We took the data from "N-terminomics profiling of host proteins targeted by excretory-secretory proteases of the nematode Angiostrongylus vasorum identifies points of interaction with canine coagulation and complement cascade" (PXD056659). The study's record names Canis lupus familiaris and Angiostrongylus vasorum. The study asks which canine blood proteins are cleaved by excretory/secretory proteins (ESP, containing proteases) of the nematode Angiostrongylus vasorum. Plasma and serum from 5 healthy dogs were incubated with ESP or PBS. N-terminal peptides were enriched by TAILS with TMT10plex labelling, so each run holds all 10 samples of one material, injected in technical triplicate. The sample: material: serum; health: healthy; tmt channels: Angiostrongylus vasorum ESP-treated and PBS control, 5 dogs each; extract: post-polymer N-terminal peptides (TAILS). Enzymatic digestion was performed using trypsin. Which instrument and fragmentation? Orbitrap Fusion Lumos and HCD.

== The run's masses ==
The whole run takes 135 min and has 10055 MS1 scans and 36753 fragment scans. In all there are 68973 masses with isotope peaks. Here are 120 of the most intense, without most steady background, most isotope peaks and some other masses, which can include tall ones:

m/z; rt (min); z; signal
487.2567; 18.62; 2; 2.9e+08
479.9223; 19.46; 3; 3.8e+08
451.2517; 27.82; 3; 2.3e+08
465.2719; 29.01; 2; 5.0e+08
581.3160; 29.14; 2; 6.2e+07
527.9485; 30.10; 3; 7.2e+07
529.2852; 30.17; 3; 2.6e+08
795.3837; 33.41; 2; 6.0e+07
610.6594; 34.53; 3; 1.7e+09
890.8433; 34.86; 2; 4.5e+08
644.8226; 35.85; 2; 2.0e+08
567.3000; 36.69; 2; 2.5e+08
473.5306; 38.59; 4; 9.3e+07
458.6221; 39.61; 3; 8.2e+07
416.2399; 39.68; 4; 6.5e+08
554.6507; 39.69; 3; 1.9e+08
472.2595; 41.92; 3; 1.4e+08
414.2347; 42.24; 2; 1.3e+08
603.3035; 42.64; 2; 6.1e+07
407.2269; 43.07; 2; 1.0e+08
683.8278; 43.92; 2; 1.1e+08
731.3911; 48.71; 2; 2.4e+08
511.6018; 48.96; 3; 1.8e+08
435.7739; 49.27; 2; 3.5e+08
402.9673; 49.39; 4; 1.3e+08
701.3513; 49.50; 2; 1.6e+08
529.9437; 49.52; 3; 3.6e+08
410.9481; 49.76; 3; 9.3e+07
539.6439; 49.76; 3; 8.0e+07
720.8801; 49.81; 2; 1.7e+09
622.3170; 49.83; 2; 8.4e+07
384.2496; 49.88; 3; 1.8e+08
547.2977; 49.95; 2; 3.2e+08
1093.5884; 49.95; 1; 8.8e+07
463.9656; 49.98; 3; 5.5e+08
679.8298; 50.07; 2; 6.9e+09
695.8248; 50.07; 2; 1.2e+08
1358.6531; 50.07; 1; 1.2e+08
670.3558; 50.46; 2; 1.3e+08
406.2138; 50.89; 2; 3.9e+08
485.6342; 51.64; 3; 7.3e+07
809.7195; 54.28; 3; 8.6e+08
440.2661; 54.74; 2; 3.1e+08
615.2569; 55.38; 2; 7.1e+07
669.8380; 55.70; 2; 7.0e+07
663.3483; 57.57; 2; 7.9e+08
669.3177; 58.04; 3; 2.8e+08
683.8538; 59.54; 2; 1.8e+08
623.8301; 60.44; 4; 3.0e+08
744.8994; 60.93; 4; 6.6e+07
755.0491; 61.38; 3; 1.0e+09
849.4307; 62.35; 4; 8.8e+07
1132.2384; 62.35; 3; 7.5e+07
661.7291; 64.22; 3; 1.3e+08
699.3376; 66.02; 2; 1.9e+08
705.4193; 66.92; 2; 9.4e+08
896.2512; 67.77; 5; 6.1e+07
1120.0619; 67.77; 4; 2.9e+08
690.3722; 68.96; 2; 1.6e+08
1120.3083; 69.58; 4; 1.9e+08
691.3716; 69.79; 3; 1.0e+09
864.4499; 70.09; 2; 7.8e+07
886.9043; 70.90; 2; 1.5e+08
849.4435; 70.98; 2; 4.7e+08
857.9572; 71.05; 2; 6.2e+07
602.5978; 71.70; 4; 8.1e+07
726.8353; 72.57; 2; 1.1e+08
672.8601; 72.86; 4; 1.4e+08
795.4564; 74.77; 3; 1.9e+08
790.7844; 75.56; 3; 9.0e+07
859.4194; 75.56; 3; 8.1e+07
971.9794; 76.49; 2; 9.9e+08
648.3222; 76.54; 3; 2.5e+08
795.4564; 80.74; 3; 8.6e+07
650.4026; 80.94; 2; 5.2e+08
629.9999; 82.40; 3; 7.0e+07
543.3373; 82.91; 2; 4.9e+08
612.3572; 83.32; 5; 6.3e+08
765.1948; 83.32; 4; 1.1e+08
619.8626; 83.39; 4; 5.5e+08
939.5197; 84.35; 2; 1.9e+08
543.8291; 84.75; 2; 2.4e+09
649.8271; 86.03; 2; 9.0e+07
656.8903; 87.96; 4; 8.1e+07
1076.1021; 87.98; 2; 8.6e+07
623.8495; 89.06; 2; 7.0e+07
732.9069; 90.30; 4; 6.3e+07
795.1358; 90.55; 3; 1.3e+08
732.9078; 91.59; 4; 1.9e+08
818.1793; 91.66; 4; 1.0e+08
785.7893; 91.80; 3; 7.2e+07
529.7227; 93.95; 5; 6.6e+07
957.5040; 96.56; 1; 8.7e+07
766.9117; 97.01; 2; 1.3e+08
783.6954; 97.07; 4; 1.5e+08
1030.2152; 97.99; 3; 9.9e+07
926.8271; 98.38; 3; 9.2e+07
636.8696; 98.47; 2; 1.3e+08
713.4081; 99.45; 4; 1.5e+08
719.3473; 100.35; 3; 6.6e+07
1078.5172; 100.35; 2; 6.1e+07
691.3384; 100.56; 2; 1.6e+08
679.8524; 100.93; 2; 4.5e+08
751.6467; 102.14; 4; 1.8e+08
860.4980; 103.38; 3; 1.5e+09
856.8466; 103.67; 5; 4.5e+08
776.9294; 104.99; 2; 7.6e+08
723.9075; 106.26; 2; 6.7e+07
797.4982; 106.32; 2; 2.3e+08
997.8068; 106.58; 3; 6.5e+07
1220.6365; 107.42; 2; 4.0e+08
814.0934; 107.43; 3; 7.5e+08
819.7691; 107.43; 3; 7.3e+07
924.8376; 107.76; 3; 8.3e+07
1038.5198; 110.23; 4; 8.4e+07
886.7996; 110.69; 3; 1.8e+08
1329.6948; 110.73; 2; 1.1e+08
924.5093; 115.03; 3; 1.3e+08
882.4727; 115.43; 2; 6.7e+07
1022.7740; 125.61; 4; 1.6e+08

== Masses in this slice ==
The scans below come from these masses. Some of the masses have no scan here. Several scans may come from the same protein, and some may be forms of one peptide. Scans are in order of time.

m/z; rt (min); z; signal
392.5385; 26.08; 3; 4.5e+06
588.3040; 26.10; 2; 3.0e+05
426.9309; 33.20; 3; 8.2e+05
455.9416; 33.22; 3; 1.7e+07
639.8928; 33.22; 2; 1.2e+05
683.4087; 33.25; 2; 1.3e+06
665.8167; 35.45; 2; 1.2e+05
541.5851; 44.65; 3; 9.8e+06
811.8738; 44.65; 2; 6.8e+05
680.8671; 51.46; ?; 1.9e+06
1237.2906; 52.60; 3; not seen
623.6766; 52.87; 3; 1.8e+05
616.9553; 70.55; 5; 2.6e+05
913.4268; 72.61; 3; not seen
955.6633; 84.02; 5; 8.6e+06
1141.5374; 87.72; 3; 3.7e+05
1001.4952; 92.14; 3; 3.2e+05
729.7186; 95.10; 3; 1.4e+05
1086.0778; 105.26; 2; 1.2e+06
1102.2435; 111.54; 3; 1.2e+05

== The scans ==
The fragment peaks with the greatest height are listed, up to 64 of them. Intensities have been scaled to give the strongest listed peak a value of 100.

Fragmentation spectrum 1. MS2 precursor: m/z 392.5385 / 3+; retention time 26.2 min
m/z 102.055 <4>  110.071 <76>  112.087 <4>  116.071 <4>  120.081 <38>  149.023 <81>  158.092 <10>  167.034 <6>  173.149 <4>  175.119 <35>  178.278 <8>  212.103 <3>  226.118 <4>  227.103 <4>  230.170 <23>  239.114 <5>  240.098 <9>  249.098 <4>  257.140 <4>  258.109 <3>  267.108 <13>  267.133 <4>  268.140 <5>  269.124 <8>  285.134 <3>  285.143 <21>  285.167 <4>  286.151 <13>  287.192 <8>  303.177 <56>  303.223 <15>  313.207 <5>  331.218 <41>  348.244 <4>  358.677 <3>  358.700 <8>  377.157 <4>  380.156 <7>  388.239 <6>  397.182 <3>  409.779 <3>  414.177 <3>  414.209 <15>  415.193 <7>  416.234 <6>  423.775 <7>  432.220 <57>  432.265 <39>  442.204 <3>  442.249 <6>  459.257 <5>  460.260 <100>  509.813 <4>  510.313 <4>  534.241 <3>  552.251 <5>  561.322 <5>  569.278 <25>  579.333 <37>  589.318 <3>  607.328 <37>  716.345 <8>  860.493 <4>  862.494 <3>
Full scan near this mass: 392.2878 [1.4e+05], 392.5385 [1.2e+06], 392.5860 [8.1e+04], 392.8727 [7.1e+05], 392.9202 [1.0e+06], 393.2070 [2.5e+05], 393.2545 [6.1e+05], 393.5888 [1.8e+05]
Proposed sequence: [+229.1629]-TEFHEQR
Estimated confidence: 0.99
Peak annotations:
| m/z | ion |
|---|---|
| 102.06 | immonium E |
| 110.07 | immonium H |
| 112.09 | immonium R-NH3 |
| 120.08 | immonium F |
| 158.09 | y1-NH3 |
| 175.12 | y1 |
| 230.17 | tag ion |
| 239.11 | int. HE-CO |
| 240.10 | int. EQ-H2O |
| 249.10 | int. HE-H2O |
| 257.14 | int. FH-CO |
| 258.11 | int. EQ |
| 267.11 | int. HE |
| 285.13 | int. FH |
| 285.14 | y4 2+ |
| 285.17 | y2-H2O |
| 286.15 | y2-NH3 |
| 303.18 | y2 |
| 303.22 | a1 |
| 331.22 | b1 |
| 358.68 | y5 2+ |
| 414.18 | int. EFH |
| 414.21 | y3-H2O |
| 415.19 | y3-NH3 |
| 432.22 | y3 |
| 432.27 | a2 |
| 442.25 | b2-H2O |
| 460.26 | b2 |
| 552.25 | y4-NH3 |
| 569.28 | y4 |
| 579.33 | a3 |
| 589.32 | b3-H2O |
| 607.33 | b3 |
| 716.35 | y5 |

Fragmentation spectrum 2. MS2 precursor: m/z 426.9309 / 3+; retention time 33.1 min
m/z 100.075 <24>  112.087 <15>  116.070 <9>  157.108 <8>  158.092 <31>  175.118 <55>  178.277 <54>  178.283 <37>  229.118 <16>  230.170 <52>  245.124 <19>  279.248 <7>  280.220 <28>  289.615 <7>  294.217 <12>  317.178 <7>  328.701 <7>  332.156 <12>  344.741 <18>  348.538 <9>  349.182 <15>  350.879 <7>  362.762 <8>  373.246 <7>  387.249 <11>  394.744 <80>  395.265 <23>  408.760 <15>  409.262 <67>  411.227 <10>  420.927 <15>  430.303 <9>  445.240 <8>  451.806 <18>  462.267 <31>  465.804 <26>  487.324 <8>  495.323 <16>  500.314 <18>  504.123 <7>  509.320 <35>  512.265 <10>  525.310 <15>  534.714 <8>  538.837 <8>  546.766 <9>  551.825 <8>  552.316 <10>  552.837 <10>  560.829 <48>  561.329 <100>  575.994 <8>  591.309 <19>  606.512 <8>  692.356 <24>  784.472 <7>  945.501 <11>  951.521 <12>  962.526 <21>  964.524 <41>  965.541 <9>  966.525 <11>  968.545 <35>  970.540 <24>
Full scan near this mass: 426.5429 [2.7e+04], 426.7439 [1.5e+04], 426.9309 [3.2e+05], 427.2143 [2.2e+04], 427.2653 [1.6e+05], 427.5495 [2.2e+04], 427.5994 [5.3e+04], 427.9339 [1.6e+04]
Proposed sequence: [+229.1629]-K[+229.1629]TELSSR
Estimated confidence: 0.99
Peak annotations:
| m/z | ion |
|---|---|
| 112.09 | immonium R-NH3 |
| 157.11 | y1-H2O |
| 158.09 | y1-NH3 |
| 175.12 | y1 |
| 230.17 | tag ion |
| 245.12 | y2-NH3 |
| 294.22 | b1 2+ |
| 332.16 | y3-NH3 |
| 344.74 | b2 2+ |
| 349.18 | y3 |
| 409.26 | b3 2+ |
| 420.93 | p-H2O 3+ |
| 445.24 | y4-NH3 |
| 462.27 | y4 |
| 465.80 | b4 2+ |
| 500.31 | b5-H2O 2+ |
| 509.32 | b5 2+ |
| 552.84 | b6 2+ |
| 591.31 | y5 |
| 692.36 | y6 |

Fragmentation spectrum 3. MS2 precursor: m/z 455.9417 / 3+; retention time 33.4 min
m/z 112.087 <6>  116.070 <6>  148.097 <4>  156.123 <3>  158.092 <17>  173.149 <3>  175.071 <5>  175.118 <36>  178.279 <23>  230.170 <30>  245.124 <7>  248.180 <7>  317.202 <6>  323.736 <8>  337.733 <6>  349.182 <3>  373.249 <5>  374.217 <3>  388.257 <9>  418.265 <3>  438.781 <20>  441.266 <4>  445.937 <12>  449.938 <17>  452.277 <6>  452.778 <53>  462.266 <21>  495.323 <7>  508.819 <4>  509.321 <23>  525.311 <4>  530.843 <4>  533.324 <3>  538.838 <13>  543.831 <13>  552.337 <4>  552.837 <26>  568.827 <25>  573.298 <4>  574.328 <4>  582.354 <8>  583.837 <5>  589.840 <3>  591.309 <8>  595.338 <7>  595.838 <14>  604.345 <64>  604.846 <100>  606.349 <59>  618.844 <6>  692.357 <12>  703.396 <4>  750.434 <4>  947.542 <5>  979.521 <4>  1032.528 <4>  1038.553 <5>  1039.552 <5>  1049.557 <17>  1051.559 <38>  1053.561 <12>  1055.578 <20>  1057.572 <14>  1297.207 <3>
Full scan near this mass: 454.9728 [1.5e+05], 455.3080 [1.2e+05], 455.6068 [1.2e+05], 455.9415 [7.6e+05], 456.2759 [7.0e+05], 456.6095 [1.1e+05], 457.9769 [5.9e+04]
Against scan 2, the neutral mass is about 87.03 Da heavier. The two peak together, so the shorter may have broken off the longer in the ion source. Shared peaks include scan 2's y1, y3, y4, y5 and y6. Shifted by that mass, divided by the ion's charge: scan 2's b1 2+ to 337.73 (b2 2+ here), b2 2+ to 388.26 (b3 2+ here), b3 2+ to 452.78 (b4 2+ here), b4 2+ to 509.32 (b5 2+ here), b5 2+ to 552.84 (b6 2+ here).
Proposed sequence: [+229.1629]-SK[+229.1629]TELSSR
Estimated confidence: 0.99
Peak annotations:
| m/z | ion |
|---|---|
| 112.09 | immonium R-NH3 |
| 158.09 | y1-NH3 |
| 175.12 | y1 |
| 230.17 | tag ion |
| 245.12 | y2-NH3 |
| 317.20 | b1 |
| 337.73 | b2 2+ |
| 349.18 | y3 |
| 388.26 | b3 2+ |
| 449.94 | p-H2O 3+ |
| 452.78 | b4 2+ |
| 462.27 | y4 |
| 509.32 | b5 2+ |
| 525.31 | y7 2+ |
| 543.83 | b6-H2O 2+ |
| 552.84 | b6 2+ |
| 573.30 | y5-H2O |
| 591.31 | y5 |
| 692.36 | y6 |

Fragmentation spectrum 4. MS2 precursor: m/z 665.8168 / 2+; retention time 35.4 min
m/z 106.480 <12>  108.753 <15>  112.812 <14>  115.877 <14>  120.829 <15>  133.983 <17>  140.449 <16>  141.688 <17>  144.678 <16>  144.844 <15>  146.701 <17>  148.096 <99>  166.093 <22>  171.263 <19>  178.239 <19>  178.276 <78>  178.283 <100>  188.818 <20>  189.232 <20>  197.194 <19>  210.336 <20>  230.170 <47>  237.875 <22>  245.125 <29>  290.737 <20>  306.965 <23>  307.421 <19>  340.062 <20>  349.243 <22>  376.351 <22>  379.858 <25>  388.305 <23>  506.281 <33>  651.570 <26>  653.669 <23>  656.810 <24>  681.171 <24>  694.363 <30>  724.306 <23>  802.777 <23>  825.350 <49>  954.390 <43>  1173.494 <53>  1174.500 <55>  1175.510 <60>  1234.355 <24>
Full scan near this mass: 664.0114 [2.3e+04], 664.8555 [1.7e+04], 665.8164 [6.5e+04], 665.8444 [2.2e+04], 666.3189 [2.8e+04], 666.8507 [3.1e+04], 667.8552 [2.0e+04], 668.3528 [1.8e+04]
Proposed sequence: [+229.1629]-FETSSQC[+57.0215]SR
Estimated confidence: 0.99
Peak annotations:
| m/z | ion |
|---|---|
| 230.17 | tag ion |
| 245.13 | y2-NH3 |
| 349.24 | a1 |
| 506.28 | b2 |
| 656.81 | p-H2O 2+ |
| 694.36 | b4 |
| 724.31 | y6 |
| 825.35 | y7 |
| 954.39 | y8 |

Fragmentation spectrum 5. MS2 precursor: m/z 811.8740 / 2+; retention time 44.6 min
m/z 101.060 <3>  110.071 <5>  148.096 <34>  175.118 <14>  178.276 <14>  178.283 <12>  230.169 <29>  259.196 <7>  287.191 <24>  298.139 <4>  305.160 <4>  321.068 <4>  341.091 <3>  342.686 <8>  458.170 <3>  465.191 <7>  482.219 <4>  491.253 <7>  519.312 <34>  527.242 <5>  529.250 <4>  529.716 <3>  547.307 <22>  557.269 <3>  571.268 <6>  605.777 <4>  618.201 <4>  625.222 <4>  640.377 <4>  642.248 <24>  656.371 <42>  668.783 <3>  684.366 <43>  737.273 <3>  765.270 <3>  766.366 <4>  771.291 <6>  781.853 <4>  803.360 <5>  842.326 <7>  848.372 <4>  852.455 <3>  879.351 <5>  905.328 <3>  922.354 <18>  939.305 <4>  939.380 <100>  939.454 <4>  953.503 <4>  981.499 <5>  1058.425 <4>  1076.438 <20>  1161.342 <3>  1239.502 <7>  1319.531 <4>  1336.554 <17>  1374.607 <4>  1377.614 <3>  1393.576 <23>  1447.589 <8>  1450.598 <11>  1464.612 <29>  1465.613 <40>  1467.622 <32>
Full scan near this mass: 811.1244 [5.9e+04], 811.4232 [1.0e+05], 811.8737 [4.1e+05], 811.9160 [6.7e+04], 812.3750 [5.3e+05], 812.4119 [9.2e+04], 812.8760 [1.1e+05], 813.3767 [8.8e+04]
Proposed sequence: [+229.1629]-GPYHPAEC[+57.0215]C[+57.0215]FR
Estimated confidence: 0.99
Peak annotations:
| m/z | ion |
|---|---|
| 110.07 | immonium H |
| 175.12 | y1 |
| 230.17 | tag ion |
| 259.20 | a1 |
| 287.19 | b1 |
| 298.14 | int. PAE |
| 305.16 | y2-NH3 |
| 321.07 | int. C[+57.0215]C[+57.0215] |
| 458.17 | int. PAEC[+57.0215] |
| 465.19 | y3-NH3 |
| 482.22 | y3 |
| 491.25 | b7 2+ |
| 519.31 | a3 |
| 529.72 | y8-H2O 2+ |
| 547.31 | b3 |
| 571.27 | b8 2+ |
| 618.20 | int. PAEC[+57.0215]C[+57.0215] |
| 625.22 | y4-NH3 |
| 642.25 | y4 |
| 656.37 | a4 |
| 668.78 | y10 2+ |
| 684.37 | b4 |
| 765.27 | int. PAEC[+57.0215]C[+57.0215]F |
| 771.29 | y5 |
| 803.36 | p-NH3 2+ |
| 842.33 | y6 |
| 852.46 | b6 |
| 922.35 | y7-NH3 |
| 939.38 | y7 |
| 953.50 | a7 |
| 981.50 | b7 |
| 1058.43 | y8-H2O |
| 1076.44 | y8 |
| 1239.50 | y9 |
| 1319.53 | y10-NH3 |
| 1336.55 | y10 |

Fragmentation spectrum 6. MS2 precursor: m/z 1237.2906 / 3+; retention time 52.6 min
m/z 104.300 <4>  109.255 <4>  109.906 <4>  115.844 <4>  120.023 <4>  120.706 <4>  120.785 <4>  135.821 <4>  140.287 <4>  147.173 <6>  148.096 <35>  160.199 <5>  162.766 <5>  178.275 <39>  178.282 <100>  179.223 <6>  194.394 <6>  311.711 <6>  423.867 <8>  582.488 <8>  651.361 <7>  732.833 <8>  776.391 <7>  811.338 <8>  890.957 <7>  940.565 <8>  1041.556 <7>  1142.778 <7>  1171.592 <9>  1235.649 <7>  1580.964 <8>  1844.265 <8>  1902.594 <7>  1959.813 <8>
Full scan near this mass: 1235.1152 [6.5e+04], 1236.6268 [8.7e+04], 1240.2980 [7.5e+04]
Proposed sequence: no peptide assigned

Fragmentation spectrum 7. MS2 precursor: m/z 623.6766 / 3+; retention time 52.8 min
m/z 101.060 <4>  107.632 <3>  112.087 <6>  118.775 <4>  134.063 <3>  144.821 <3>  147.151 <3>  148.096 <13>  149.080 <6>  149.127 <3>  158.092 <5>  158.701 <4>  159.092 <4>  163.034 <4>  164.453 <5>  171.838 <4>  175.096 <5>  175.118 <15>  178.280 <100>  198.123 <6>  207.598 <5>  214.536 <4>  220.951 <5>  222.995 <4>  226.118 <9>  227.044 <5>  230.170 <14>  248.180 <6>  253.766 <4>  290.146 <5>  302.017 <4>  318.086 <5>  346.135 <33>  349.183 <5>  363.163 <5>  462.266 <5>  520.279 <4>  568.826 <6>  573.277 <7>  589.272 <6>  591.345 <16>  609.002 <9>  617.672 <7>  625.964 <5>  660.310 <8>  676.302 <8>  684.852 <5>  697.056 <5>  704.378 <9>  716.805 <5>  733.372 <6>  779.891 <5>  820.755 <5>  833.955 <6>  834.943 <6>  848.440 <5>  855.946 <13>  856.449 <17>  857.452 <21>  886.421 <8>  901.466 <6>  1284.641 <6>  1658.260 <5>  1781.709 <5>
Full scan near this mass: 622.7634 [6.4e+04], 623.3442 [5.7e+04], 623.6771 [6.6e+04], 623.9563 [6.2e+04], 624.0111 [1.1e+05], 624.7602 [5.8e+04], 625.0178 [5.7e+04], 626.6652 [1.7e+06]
Against scan 3, this peptide measures about 503.20 Da heavier. Shared peaks include scan 3's y1, y3 and y4. Shifted by that mass, divided by the ion's charge: scan 3's b4 2+ to 704.38 (b8 2+ here).
Proposed sequence: [+229.1629]-C[+57.0215]TLESK[+229.1629]TELSSR
Estimated confidence: 0.55
Peak annotations:
| m/z | ion |
|---|---|
| 112.09 | immonium R-NH3 |
| 158.09 | y1-NH3 |
| 175.10 | y3 2+ |
| 175.12 | y1 |
| 230.17 | tag ion |
| 349.18 | y3 |
| 462.27 | y4 |
| 568.83 | y8 2+ |
| 617.67 | p-H2O 3+ |
| 704.38 | b8 2+ |
| 733.37 | b4 |

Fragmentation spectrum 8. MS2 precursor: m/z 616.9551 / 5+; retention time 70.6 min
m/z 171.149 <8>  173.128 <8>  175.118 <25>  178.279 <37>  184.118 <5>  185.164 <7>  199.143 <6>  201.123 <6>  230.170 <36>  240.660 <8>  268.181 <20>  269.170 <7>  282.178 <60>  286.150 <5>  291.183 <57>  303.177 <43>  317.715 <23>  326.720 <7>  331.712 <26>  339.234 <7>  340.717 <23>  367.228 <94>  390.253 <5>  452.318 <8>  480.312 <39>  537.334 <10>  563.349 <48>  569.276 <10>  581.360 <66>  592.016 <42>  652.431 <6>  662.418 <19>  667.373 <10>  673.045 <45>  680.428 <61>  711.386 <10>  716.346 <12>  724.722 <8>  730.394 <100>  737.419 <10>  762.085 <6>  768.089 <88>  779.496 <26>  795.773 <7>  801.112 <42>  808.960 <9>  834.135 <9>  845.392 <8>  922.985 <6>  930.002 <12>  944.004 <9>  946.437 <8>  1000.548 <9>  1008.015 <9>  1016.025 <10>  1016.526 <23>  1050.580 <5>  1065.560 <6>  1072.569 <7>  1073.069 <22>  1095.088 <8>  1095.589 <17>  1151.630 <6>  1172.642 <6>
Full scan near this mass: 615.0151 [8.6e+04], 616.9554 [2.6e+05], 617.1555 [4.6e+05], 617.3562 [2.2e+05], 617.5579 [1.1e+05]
Against scan 1, this peptide measures about 1905.15 Da heavier. The peaks in common include scan 1's y1, y2, y4 and y5.
Proposed sequence: [+229.1629]-HLTVVLGDQDLK[+229.1629]K[+229.1629]TEFHEQR
Estimated confidence: 0.99
Peak annotations:
| m/z | ion |
|---|---|
| 171.15 | int. VV-CO |
| 173.13 | int. TV-CO |
| 175.12 | y1 |
| 184.12 | b1 2+ |
| 199.14 | int. VV |
| 201.12 | int. TV |
| 230.17 | tag ion |
| 240.66 | b2 2+ |
| 282.18 | b3-H2O 2+ |
| 286.15 | y2-NH3 |
| 291.18 | b3 2+ |
| 303.18 | y2 |
| 331.71 | b4-H2O 2+ |
| 339.23 | a1 |
| 340.72 | b4 2+ |
| 367.23 | b1 |
| 390.25 | b5 2+ |
| 452.32 | a2 |
| 480.31 | b2 |
| 563.35 | b3-H2O |
| 569.28 | y4 |
| 581.36 | b3 |
| 592.02 | y10 3+ |
| 652.43 | a4 |
| 662.42 | b4-H2O |
| 673.05 | y12 3+ |
| 680.43 | b4 |
| 711.39 | y13 3+ |
| 716.35 | y5 |
| 730.39 | y14 3+ |
| 768.09 | y15 3+ |
| 779.50 | b5 |
| 801.11 | y16 3+ |
| 834.14 | y17 3+ |
| 845.39 | y6 |
| 946.44 | y7 |
| 1000.55 | y12-NH3 2+ |
| 1095.09 | y14 2+ |
| 1095.59 | y14 2+ isotope |
| 1151.63 | y15 2+ |

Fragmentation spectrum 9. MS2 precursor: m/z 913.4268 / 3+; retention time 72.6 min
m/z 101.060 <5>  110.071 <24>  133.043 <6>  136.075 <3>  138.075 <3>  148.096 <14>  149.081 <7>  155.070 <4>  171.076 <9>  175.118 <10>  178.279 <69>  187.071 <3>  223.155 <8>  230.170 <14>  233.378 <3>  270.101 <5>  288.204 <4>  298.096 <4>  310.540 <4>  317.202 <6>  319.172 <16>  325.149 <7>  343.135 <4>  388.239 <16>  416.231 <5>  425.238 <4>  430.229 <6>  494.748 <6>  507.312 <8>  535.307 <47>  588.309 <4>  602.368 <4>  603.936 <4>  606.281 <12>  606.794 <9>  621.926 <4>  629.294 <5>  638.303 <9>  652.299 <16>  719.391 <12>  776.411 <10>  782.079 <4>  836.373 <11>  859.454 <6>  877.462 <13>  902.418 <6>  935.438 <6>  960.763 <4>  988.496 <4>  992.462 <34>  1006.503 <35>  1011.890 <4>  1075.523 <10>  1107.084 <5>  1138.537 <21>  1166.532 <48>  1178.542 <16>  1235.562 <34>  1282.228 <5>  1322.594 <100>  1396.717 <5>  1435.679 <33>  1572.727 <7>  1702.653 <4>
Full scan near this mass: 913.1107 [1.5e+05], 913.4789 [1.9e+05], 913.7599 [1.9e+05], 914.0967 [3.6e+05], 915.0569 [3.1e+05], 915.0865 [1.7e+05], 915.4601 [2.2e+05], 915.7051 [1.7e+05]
Proposed sequence: [+229.1629]-SAFPSGTEC[+57.0215]HISGWGVTETGEGSR
Estimated confidence: 0.99
Peak annotations:
| m/z | ion |
|---|---|
| 110.07 | immonium H |
| 133.04 | immonium C(cam) |
| 175.12 | y1 |
| 187.07 | int. GE |
| 230.17 | tag ion |
| 270.10 | int. C[+57.0215]H-CO |
| 298.10 | int. C[+57.0215]H |
| 317.20 | b1 |
| 319.17 | y3 |
| 388.24 | b2 |
| 507.31 | a3 |
| 535.31 | b3 |
| 606.28 | y6 |
| 652.30 | b10 2+ |
| 719.39 | b5 |
| 776.41 | b6 |
| 836.37 | y8 |
| 859.45 | b7-H2O |
| 877.46 | b7 |
| 902.42 | b15 2+ |
| 935.44 | y9 |
| 988.50 | b8-H2O |
| 992.46 | y10 |
| 1006.50 | b8 |
| 1138.54 | a9 |
| 1166.53 | b9 |
| 1178.54 | y11 |
| 1235.56 | y12 |
| 1322.59 | y13 |
| 1435.68 | y14 |
| 1572.73 | y15 |

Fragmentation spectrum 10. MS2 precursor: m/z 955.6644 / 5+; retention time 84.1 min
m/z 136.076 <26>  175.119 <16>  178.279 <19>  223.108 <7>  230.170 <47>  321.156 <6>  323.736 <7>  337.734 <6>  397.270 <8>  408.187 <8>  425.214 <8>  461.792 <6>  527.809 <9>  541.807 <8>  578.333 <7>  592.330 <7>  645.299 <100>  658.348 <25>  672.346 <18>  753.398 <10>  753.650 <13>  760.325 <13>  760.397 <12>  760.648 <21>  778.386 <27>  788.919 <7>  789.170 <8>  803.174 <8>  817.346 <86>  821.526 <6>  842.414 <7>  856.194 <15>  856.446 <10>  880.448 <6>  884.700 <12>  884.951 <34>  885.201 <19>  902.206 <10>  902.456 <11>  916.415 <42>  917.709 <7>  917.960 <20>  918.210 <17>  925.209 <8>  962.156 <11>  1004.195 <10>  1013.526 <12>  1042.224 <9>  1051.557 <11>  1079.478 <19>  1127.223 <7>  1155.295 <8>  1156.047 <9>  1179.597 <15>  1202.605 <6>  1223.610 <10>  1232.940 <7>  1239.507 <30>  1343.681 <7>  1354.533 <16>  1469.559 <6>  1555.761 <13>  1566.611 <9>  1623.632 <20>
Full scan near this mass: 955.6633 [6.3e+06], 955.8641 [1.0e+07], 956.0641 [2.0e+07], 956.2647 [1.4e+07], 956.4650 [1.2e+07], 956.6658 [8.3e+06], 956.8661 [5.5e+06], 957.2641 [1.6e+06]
Proposed sequence: [+229.1629]-SK[+229.1629]FTC[+57.0215]TC[+57.0215]PDQFK[+229.1629]GK[+229.1629]FC[+57.0215]EIGPDDC[+57.0215]YVGDGYSYR
Estimated confidence: 0.99
Peak annotations:
| m/z | ion |
|---|---|
| 136.08 | immonium Y |
| 175.12 | y1 |
| 230.17 | tag ion |
| 321.16 | y2-NH3 |
| 337.73 | b2 2+ |
| 408.19 | y3-NH3 |
| 425.21 | y3 |
| 461.79 | b4 2+ |
| 541.81 | b5 2+ |
| 592.33 | b6 2+ |
| 645.30 | y5 |
| 672.35 | b7 2+ |
| 760.33 | y6 |
| 778.39 | b9 2+ |
| 817.35 | y7 |
| 821.53 | b3 |
| 842.41 | b10 2+ |
| 916.42 | y8 |
| 1013.53 | b17 3+ |
| 1079.48 | y9 |
| 1239.51 | y10 |
| 1343.68 | b7 |
| 1354.53 | y11 |
| 1469.56 | y12 |
| 1555.76 | b9 |
| 1566.61 | y13 |
| 1623.63 | y14 |

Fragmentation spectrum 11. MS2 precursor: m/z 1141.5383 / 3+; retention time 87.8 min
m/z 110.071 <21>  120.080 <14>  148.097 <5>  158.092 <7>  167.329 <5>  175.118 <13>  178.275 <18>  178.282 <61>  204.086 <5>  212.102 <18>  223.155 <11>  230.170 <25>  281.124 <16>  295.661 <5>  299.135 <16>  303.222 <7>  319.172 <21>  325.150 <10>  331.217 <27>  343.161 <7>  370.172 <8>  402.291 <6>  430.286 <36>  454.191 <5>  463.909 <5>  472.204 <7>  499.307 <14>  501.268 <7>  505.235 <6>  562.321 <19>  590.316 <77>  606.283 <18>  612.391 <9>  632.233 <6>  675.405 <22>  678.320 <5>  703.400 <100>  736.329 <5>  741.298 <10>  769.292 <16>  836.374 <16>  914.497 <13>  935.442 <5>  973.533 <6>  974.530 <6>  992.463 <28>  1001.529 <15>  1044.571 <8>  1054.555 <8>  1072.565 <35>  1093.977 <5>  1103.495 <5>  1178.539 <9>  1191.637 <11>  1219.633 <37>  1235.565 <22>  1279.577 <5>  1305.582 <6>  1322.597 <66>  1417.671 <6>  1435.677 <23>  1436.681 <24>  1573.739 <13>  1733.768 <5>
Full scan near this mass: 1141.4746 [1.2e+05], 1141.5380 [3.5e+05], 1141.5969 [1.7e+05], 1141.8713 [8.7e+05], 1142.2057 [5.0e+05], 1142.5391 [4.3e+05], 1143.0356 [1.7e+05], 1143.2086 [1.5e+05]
Compared with scan 9, this peptide measures about 684.33 Da heavier. Shared peaks include that scan's y6, y8, y9, y10, y11, y12, y13 and y14. Moved by the same mass: scan 9's b1 to 1001.53 (b7 here), b2 to 1072.57 (b8 here), b3 to 1219.63 (b9 here).
Proposed sequence: [+229.1629]-TVC[+57.0215]LPNSAFPSGTEC[+57.0215]HISGWGVTETGEGSR
Estimated confidence: 0.99
Peak annotations:
| m/z | ion |
|---|---|
| 110.07 | immonium H |
| 120.08 | immonium F |
| 158.09 | y1-NH3 |
| 175.12 | y1 |
| 212.10 | int. PN |
| 230.17 | tag ion |
| 281.12 | int. PNS-H2O |
| 299.14 | int. PNS |
| 303.22 | a1 |
| 319.17 | y3 |
| 331.22 | b1 |
| 343.16 | int. PSGT |
| 370.17 | int. PNSA |
| 402.29 | a2 |
| 430.29 | b2 |
| 472.20 | int. PSGTE |
| 505.24 | y5 |
| 562.32 | a3 |
| 590.32 | b3 |
| 606.28 | y6 |
| 632.23 | int. PSGTEC[+57.0215] |
| 675.41 | a4 |
| 703.40 | b4 |
| 836.37 | y8 |
| 914.50 | b6 |
| 935.44 | y9 |
| 973.53 | a7 |
| 974.53 | a7 isotope |
| 992.46 | y10 |
| 1001.53 | b7 |
| 1044.57 | a8 |
| 1054.56 | b8-H2O |
| 1072.57 | b8 |
| 1093.98 | y21-NH3 2+ |
| 1178.54 | y11 |
| 1191.64 | a9 |
| 1219.63 | b9 |
| 1235.57 | y12 |
| 1322.60 | y13 |
| 1417.67 | y14-H2O |
| 1435.68 | y14 |
| 1436.68 | y14 isotope |

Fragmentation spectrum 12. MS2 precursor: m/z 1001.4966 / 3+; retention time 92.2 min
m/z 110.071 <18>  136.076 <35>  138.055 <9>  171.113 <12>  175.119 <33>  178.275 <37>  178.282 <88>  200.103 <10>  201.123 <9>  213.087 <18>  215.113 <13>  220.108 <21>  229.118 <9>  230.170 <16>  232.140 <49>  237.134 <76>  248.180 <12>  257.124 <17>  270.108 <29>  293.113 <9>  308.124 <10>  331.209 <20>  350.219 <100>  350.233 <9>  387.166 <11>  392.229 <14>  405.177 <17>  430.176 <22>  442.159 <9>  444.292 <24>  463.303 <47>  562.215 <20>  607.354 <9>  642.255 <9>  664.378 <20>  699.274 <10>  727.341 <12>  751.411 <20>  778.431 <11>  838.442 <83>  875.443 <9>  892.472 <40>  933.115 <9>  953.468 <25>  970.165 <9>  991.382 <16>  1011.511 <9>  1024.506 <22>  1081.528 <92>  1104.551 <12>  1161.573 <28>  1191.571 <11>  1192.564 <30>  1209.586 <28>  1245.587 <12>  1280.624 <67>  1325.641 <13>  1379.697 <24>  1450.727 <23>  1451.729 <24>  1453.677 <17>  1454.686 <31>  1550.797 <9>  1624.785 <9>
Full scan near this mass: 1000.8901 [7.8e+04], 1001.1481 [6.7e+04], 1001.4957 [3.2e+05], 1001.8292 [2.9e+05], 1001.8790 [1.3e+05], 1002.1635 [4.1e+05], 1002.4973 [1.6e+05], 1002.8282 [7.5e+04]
Proposed sequence: VHILPSMNPDGYEVAVAQGADSSGYLVGR
Estimated confidence: 0.99
Peak annotations:
| m/z | ion |
|---|---|
| 110.07 | immonium H |
| 136.08 | immonium Y |
| 171.11 | int. VA |
| 175.12 | y1 |
| 200.10 | int. AQ |
| 201.12 | int. EV-CO |
| 213.09 | int. PD |
| 215.11 | y2-NH3 |
| 229.12 | int. EV |
| 232.14 | y2 |
| 237.13 | b2 |
| 257.12 | int. AQG |
| 270.11 | int. PDG |
| 293.11 | int. YE |
| 308.12 | int. SGY |
| 331.21 | y3 |
| 350.22 | b3 |
| 430.18 | int. PSMN |
| 444.29 | y4 |
| 463.30 | b4 |
| 562.22 | int. PDGYE |
| 607.35 | y5 |
| 642.26 | int. PSMNPD |
| 664.38 | y6 |
| 727.34 | b13 2+ |
| 751.41 | y7 |
| 778.43 | b7 |
| 838.44 | y8 |
| 875.44 | b8-NH3 |
| 892.47 | b8 |
| 953.47 | y9 |
| 1024.51 | y10 |
| 1081.53 | y11 |
| 1104.55 | b10 |
| 1161.57 | b11 |
| 1191.57 | y12-H2O |
| 1192.56 | y12-NH3 |
| 1209.59 | y12 |
| 1280.62 | y13 |
| 1379.70 | y14 |
| 1450.73 | y15 |
| 1451.73 | y15 isotope |
| 1453.68 | b13 |
| 1454.69 | b13 isotope |

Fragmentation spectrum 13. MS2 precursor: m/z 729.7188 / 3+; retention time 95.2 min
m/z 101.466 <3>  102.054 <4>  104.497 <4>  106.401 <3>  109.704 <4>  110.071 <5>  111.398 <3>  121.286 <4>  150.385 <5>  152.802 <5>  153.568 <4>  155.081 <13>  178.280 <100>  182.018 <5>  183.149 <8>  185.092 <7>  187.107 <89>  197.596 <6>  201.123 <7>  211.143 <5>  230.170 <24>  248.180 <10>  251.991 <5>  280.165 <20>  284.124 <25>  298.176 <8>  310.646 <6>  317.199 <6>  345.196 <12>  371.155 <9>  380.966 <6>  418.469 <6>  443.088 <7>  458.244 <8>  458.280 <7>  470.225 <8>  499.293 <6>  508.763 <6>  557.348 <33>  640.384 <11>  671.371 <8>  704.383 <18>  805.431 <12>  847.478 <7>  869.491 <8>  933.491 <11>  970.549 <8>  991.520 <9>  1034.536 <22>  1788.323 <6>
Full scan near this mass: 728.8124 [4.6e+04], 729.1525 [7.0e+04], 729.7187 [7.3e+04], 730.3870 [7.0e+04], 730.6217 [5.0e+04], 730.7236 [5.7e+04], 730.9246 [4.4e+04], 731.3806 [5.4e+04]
Proposed sequence: [+229.1629]-DIVM[+15.9949]TQTPLSLSVSPGEPA
Estimated confidence: 0.99
Peak annotations:
| m/z | ion |
|---|---|
| 102.05 | immonium E |
| 187.11 | y2 |
| 230.17 | tag ion |
| 280.17 | int. PLS-H2O |
| 284.12 | int. PGE |
| 298.18 | int. PLS |
| 317.20 | a1 |
| 345.20 | b1 |
| 371.16 | int. SPGE |
| 458.28 | b2 |
| 470.23 | y5 |
| 557.35 | b3 |
| 640.38 | b4-CH4SO |
| 704.38 | b4 |
| 805.43 | b5 |
| 869.49 | b6-CH4SO |
| 933.49 | b6 |
| 1034.54 | b7 |

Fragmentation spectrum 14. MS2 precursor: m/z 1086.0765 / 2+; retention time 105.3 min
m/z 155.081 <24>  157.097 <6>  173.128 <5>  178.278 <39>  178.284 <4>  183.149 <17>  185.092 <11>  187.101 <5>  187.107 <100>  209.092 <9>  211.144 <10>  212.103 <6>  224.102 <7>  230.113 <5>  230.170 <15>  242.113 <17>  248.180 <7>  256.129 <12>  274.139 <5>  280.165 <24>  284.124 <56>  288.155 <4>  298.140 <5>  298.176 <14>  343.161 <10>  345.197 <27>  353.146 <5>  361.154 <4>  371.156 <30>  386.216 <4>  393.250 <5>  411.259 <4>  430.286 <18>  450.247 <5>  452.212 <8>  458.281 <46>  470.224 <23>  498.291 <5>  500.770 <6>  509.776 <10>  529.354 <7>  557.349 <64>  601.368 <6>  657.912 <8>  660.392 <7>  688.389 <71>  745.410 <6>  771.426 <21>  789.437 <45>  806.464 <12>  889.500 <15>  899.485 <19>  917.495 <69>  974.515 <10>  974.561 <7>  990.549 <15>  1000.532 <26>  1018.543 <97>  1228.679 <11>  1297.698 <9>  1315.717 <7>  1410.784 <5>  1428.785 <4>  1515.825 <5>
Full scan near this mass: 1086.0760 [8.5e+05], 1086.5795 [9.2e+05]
Against scan 13, this peptide measures about 16.00 Da lighter. Shared peaks include that scan's b1, b2, b3, y2 and y5. Shifted by that mass: scan 13's b4 to 688.39, b5 to 789.44, b6 to 917.50, b7 to 1018.54.
Proposed sequence: [+229.1629]-DIVMTQTPLSLSVSPGEPA
Estimated confidence: 0.99
Peak annotations:
| m/z | ion |
|---|---|
| 155.08 | int. PG |
| 157.10 | int. SP-CO |
| 183.15 | int. PL-CO |
| 185.09 | int. SP |
| 187.11 | y2 |
| 211.14 | int. PL |
| 212.10 | int. TQ-H2O |
| 224.10 | int. SPG-H2O |
| 230.11 | int. TQ |
| 230.17 | tag ion |
| 242.11 | int. SPG |
| 256.13 | int. SVS-H2O |
| 274.14 | int. SVS |
| 280.17 | int. PLS-H2O |
| 284.12 | int. PGE |
| 288.16 | int. SLS |
| 298.14 | y3-H2O |
| 298.18 | int. PLS |
| 345.20 | b1 |
| 361.15 | int. MTQ |
| 371.16 | int. SPGE |
| 411.26 | int. PLSL |
| 430.29 | a2 |
| 452.21 | y5-H2O |
| 458.28 | b2 |
| 470.22 | y5 |
| 498.29 | int. PLSLS |
| 529.35 | a3 |
| 557.35 | b3 |
| 660.39 | a4 |
| 688.39 | b4 |
| 771.43 | b5-H2O |
| 789.44 | b5 |
| 889.50 | a6 |
| 899.49 | b6-H2O |
| 917.50 | b6 |
| 990.55 | a7 |
| 1000.53 | b7-H2O |
| 1018.54 | b7 |
| 1228.68 | b9 |
| 1297.70 | b10-H2O |
| 1315.72 | b10 |
| 1410.78 | b11-H2O |
| 1428.79 | b11 |
| 1515.83 | b12 |

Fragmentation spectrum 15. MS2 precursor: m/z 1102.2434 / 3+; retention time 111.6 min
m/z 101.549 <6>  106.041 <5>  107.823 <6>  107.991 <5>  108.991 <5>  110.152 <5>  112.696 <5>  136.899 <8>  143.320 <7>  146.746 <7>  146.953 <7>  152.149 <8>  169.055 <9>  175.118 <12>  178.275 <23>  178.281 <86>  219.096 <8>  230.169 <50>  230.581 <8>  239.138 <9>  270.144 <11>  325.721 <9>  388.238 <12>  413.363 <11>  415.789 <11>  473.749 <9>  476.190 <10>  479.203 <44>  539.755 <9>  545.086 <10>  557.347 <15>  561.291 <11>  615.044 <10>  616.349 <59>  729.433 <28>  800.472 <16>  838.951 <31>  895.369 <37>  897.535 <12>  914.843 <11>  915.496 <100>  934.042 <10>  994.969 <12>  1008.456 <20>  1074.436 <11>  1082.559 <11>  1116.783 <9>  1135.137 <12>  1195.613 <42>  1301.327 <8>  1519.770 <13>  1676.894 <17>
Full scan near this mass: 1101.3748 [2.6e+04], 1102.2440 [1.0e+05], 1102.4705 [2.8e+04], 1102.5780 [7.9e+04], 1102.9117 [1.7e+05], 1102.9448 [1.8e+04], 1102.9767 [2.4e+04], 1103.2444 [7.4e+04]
Proposed sequence: [+229.1629]-SALDIADPEGSLTEPLTK[+229.1629]LPGFDSC[+57.0215]GR
Estimated confidence: 0.90
Peak annotations:
| m/z | ion |
|---|---|
| 175.12 | y1 |
| 230.17 | tag ion |
| 388.24 | b2 |
| 479.20 | y4 |
| 616.35 | b4 |
| 729.43 | b5 |
| 800.47 | b6 |
| 838.95 | y13 2+ |
| 895.37 | y8 |
| 915.50 | b7 |
| 1008.46 | y9 |
| 1082.56 | y18 2+ |
| 1195.61 | y20 2+ |
| 1676.89 | y13 |

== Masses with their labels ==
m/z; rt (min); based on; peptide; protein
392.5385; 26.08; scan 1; [+229.1629]-TEFHEQR; Factor VII-activating protease (A0A8C0TDB5)
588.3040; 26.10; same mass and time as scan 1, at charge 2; [+229.1629]-TEFHEQR; Factor VII-activating protease (A0A8C0TDB5)
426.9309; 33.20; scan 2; [+229.1629]-K[+229.1629]TELSSR; CCL14
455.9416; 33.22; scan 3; [+229.1629]-SK[+229.1629]TELSSR; CCL14
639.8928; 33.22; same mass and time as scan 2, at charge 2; [+229.1629]-K[+229.1629]TELSSR; CCL14
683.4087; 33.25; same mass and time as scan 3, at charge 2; [+229.1629]-SK[+229.1629]TELSSR; CCL14
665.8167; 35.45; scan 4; [+229.1629]-FETSSQC[+57.0215]SR; CCL14
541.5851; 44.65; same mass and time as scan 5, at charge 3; [+229.1629]-GPYHPAEC[+57.0215]C[+57.0215]FR; CCL14
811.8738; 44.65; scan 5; [+229.1629]-GPYHPAEC[+57.0215]C[+57.0215]FR; CCL14
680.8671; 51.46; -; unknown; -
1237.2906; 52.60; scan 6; unknown; -
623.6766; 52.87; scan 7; [+229.1629]-C[+57.0215]TLESK[+229.1629]TELSSR (uncertain); CCL14, if the peptide is right
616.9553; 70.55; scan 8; [+229.1629]-HLTVVLGDQDLK[+229.1629]K[+229.1629]TEFHEQR; Factor VII-activating protease (A0A8C0TDB5)
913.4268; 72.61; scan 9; [+229.1629]-SAFPSGTEC[+57.0215]HISGWGVTETGEGSR; Factor VII-activating protease (A0A8C0TDB5)
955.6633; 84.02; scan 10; [+229.1629]-SK[+229.1629]FTC[+57.0215]TC[+57.0215]PDQFK[+229.1629]GK[+229.1629]FC[+57.0215]EIGPDDC[+57.0215]YVGDGYSYR; Factor VII-activating protease (A0A8C0TDB5)
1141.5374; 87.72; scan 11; [+229.1629]-TVC[+57.0215]LPNSAFPSGTEC[+57.0215]HISGWGVTETGEGSR; Factor VII-activating protease (A0A8C0TDB5)
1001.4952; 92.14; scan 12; VHILPSMNPDGYEVAVAQGADSSGYLVGR; Carboxypeptidase N catalytic chain (A0A8C0T756)
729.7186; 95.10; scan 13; [+229.1629]-DIVM[+15.9949]TQTPLSLSVSPGEPA; Ig kappa chain V region GOM (P01618)
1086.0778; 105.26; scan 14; [+229.1629]-DIVMTQTPLSLSVSPGEPA; Ig kappa chain V region GOM (P01618)
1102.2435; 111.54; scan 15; [+229.1629]-SALDIADPEGSLTEPLTK[+229.1629]LPGFDSC[+57.0215]GR; Factor VII-activating protease (A0A8C0TDB5)

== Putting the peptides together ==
- Scans 1, 8, 9, 10, 11 and 15: 6 peptides of Factor VII-activating protease (A0A8C0TDB5, Canis lupus). These scans cover residues 170-201, 275-301, 367-386 and 430-459 of its 557 residues.
- Scans 2, 3, 4 and 5: 4 peptides of C-C motif chemokine (CCL14, A0A8P0SMB4, Canis lupus). These scans cover residues 60-78 and 93-101 of its 134 residues. Scan 7 may belong here too.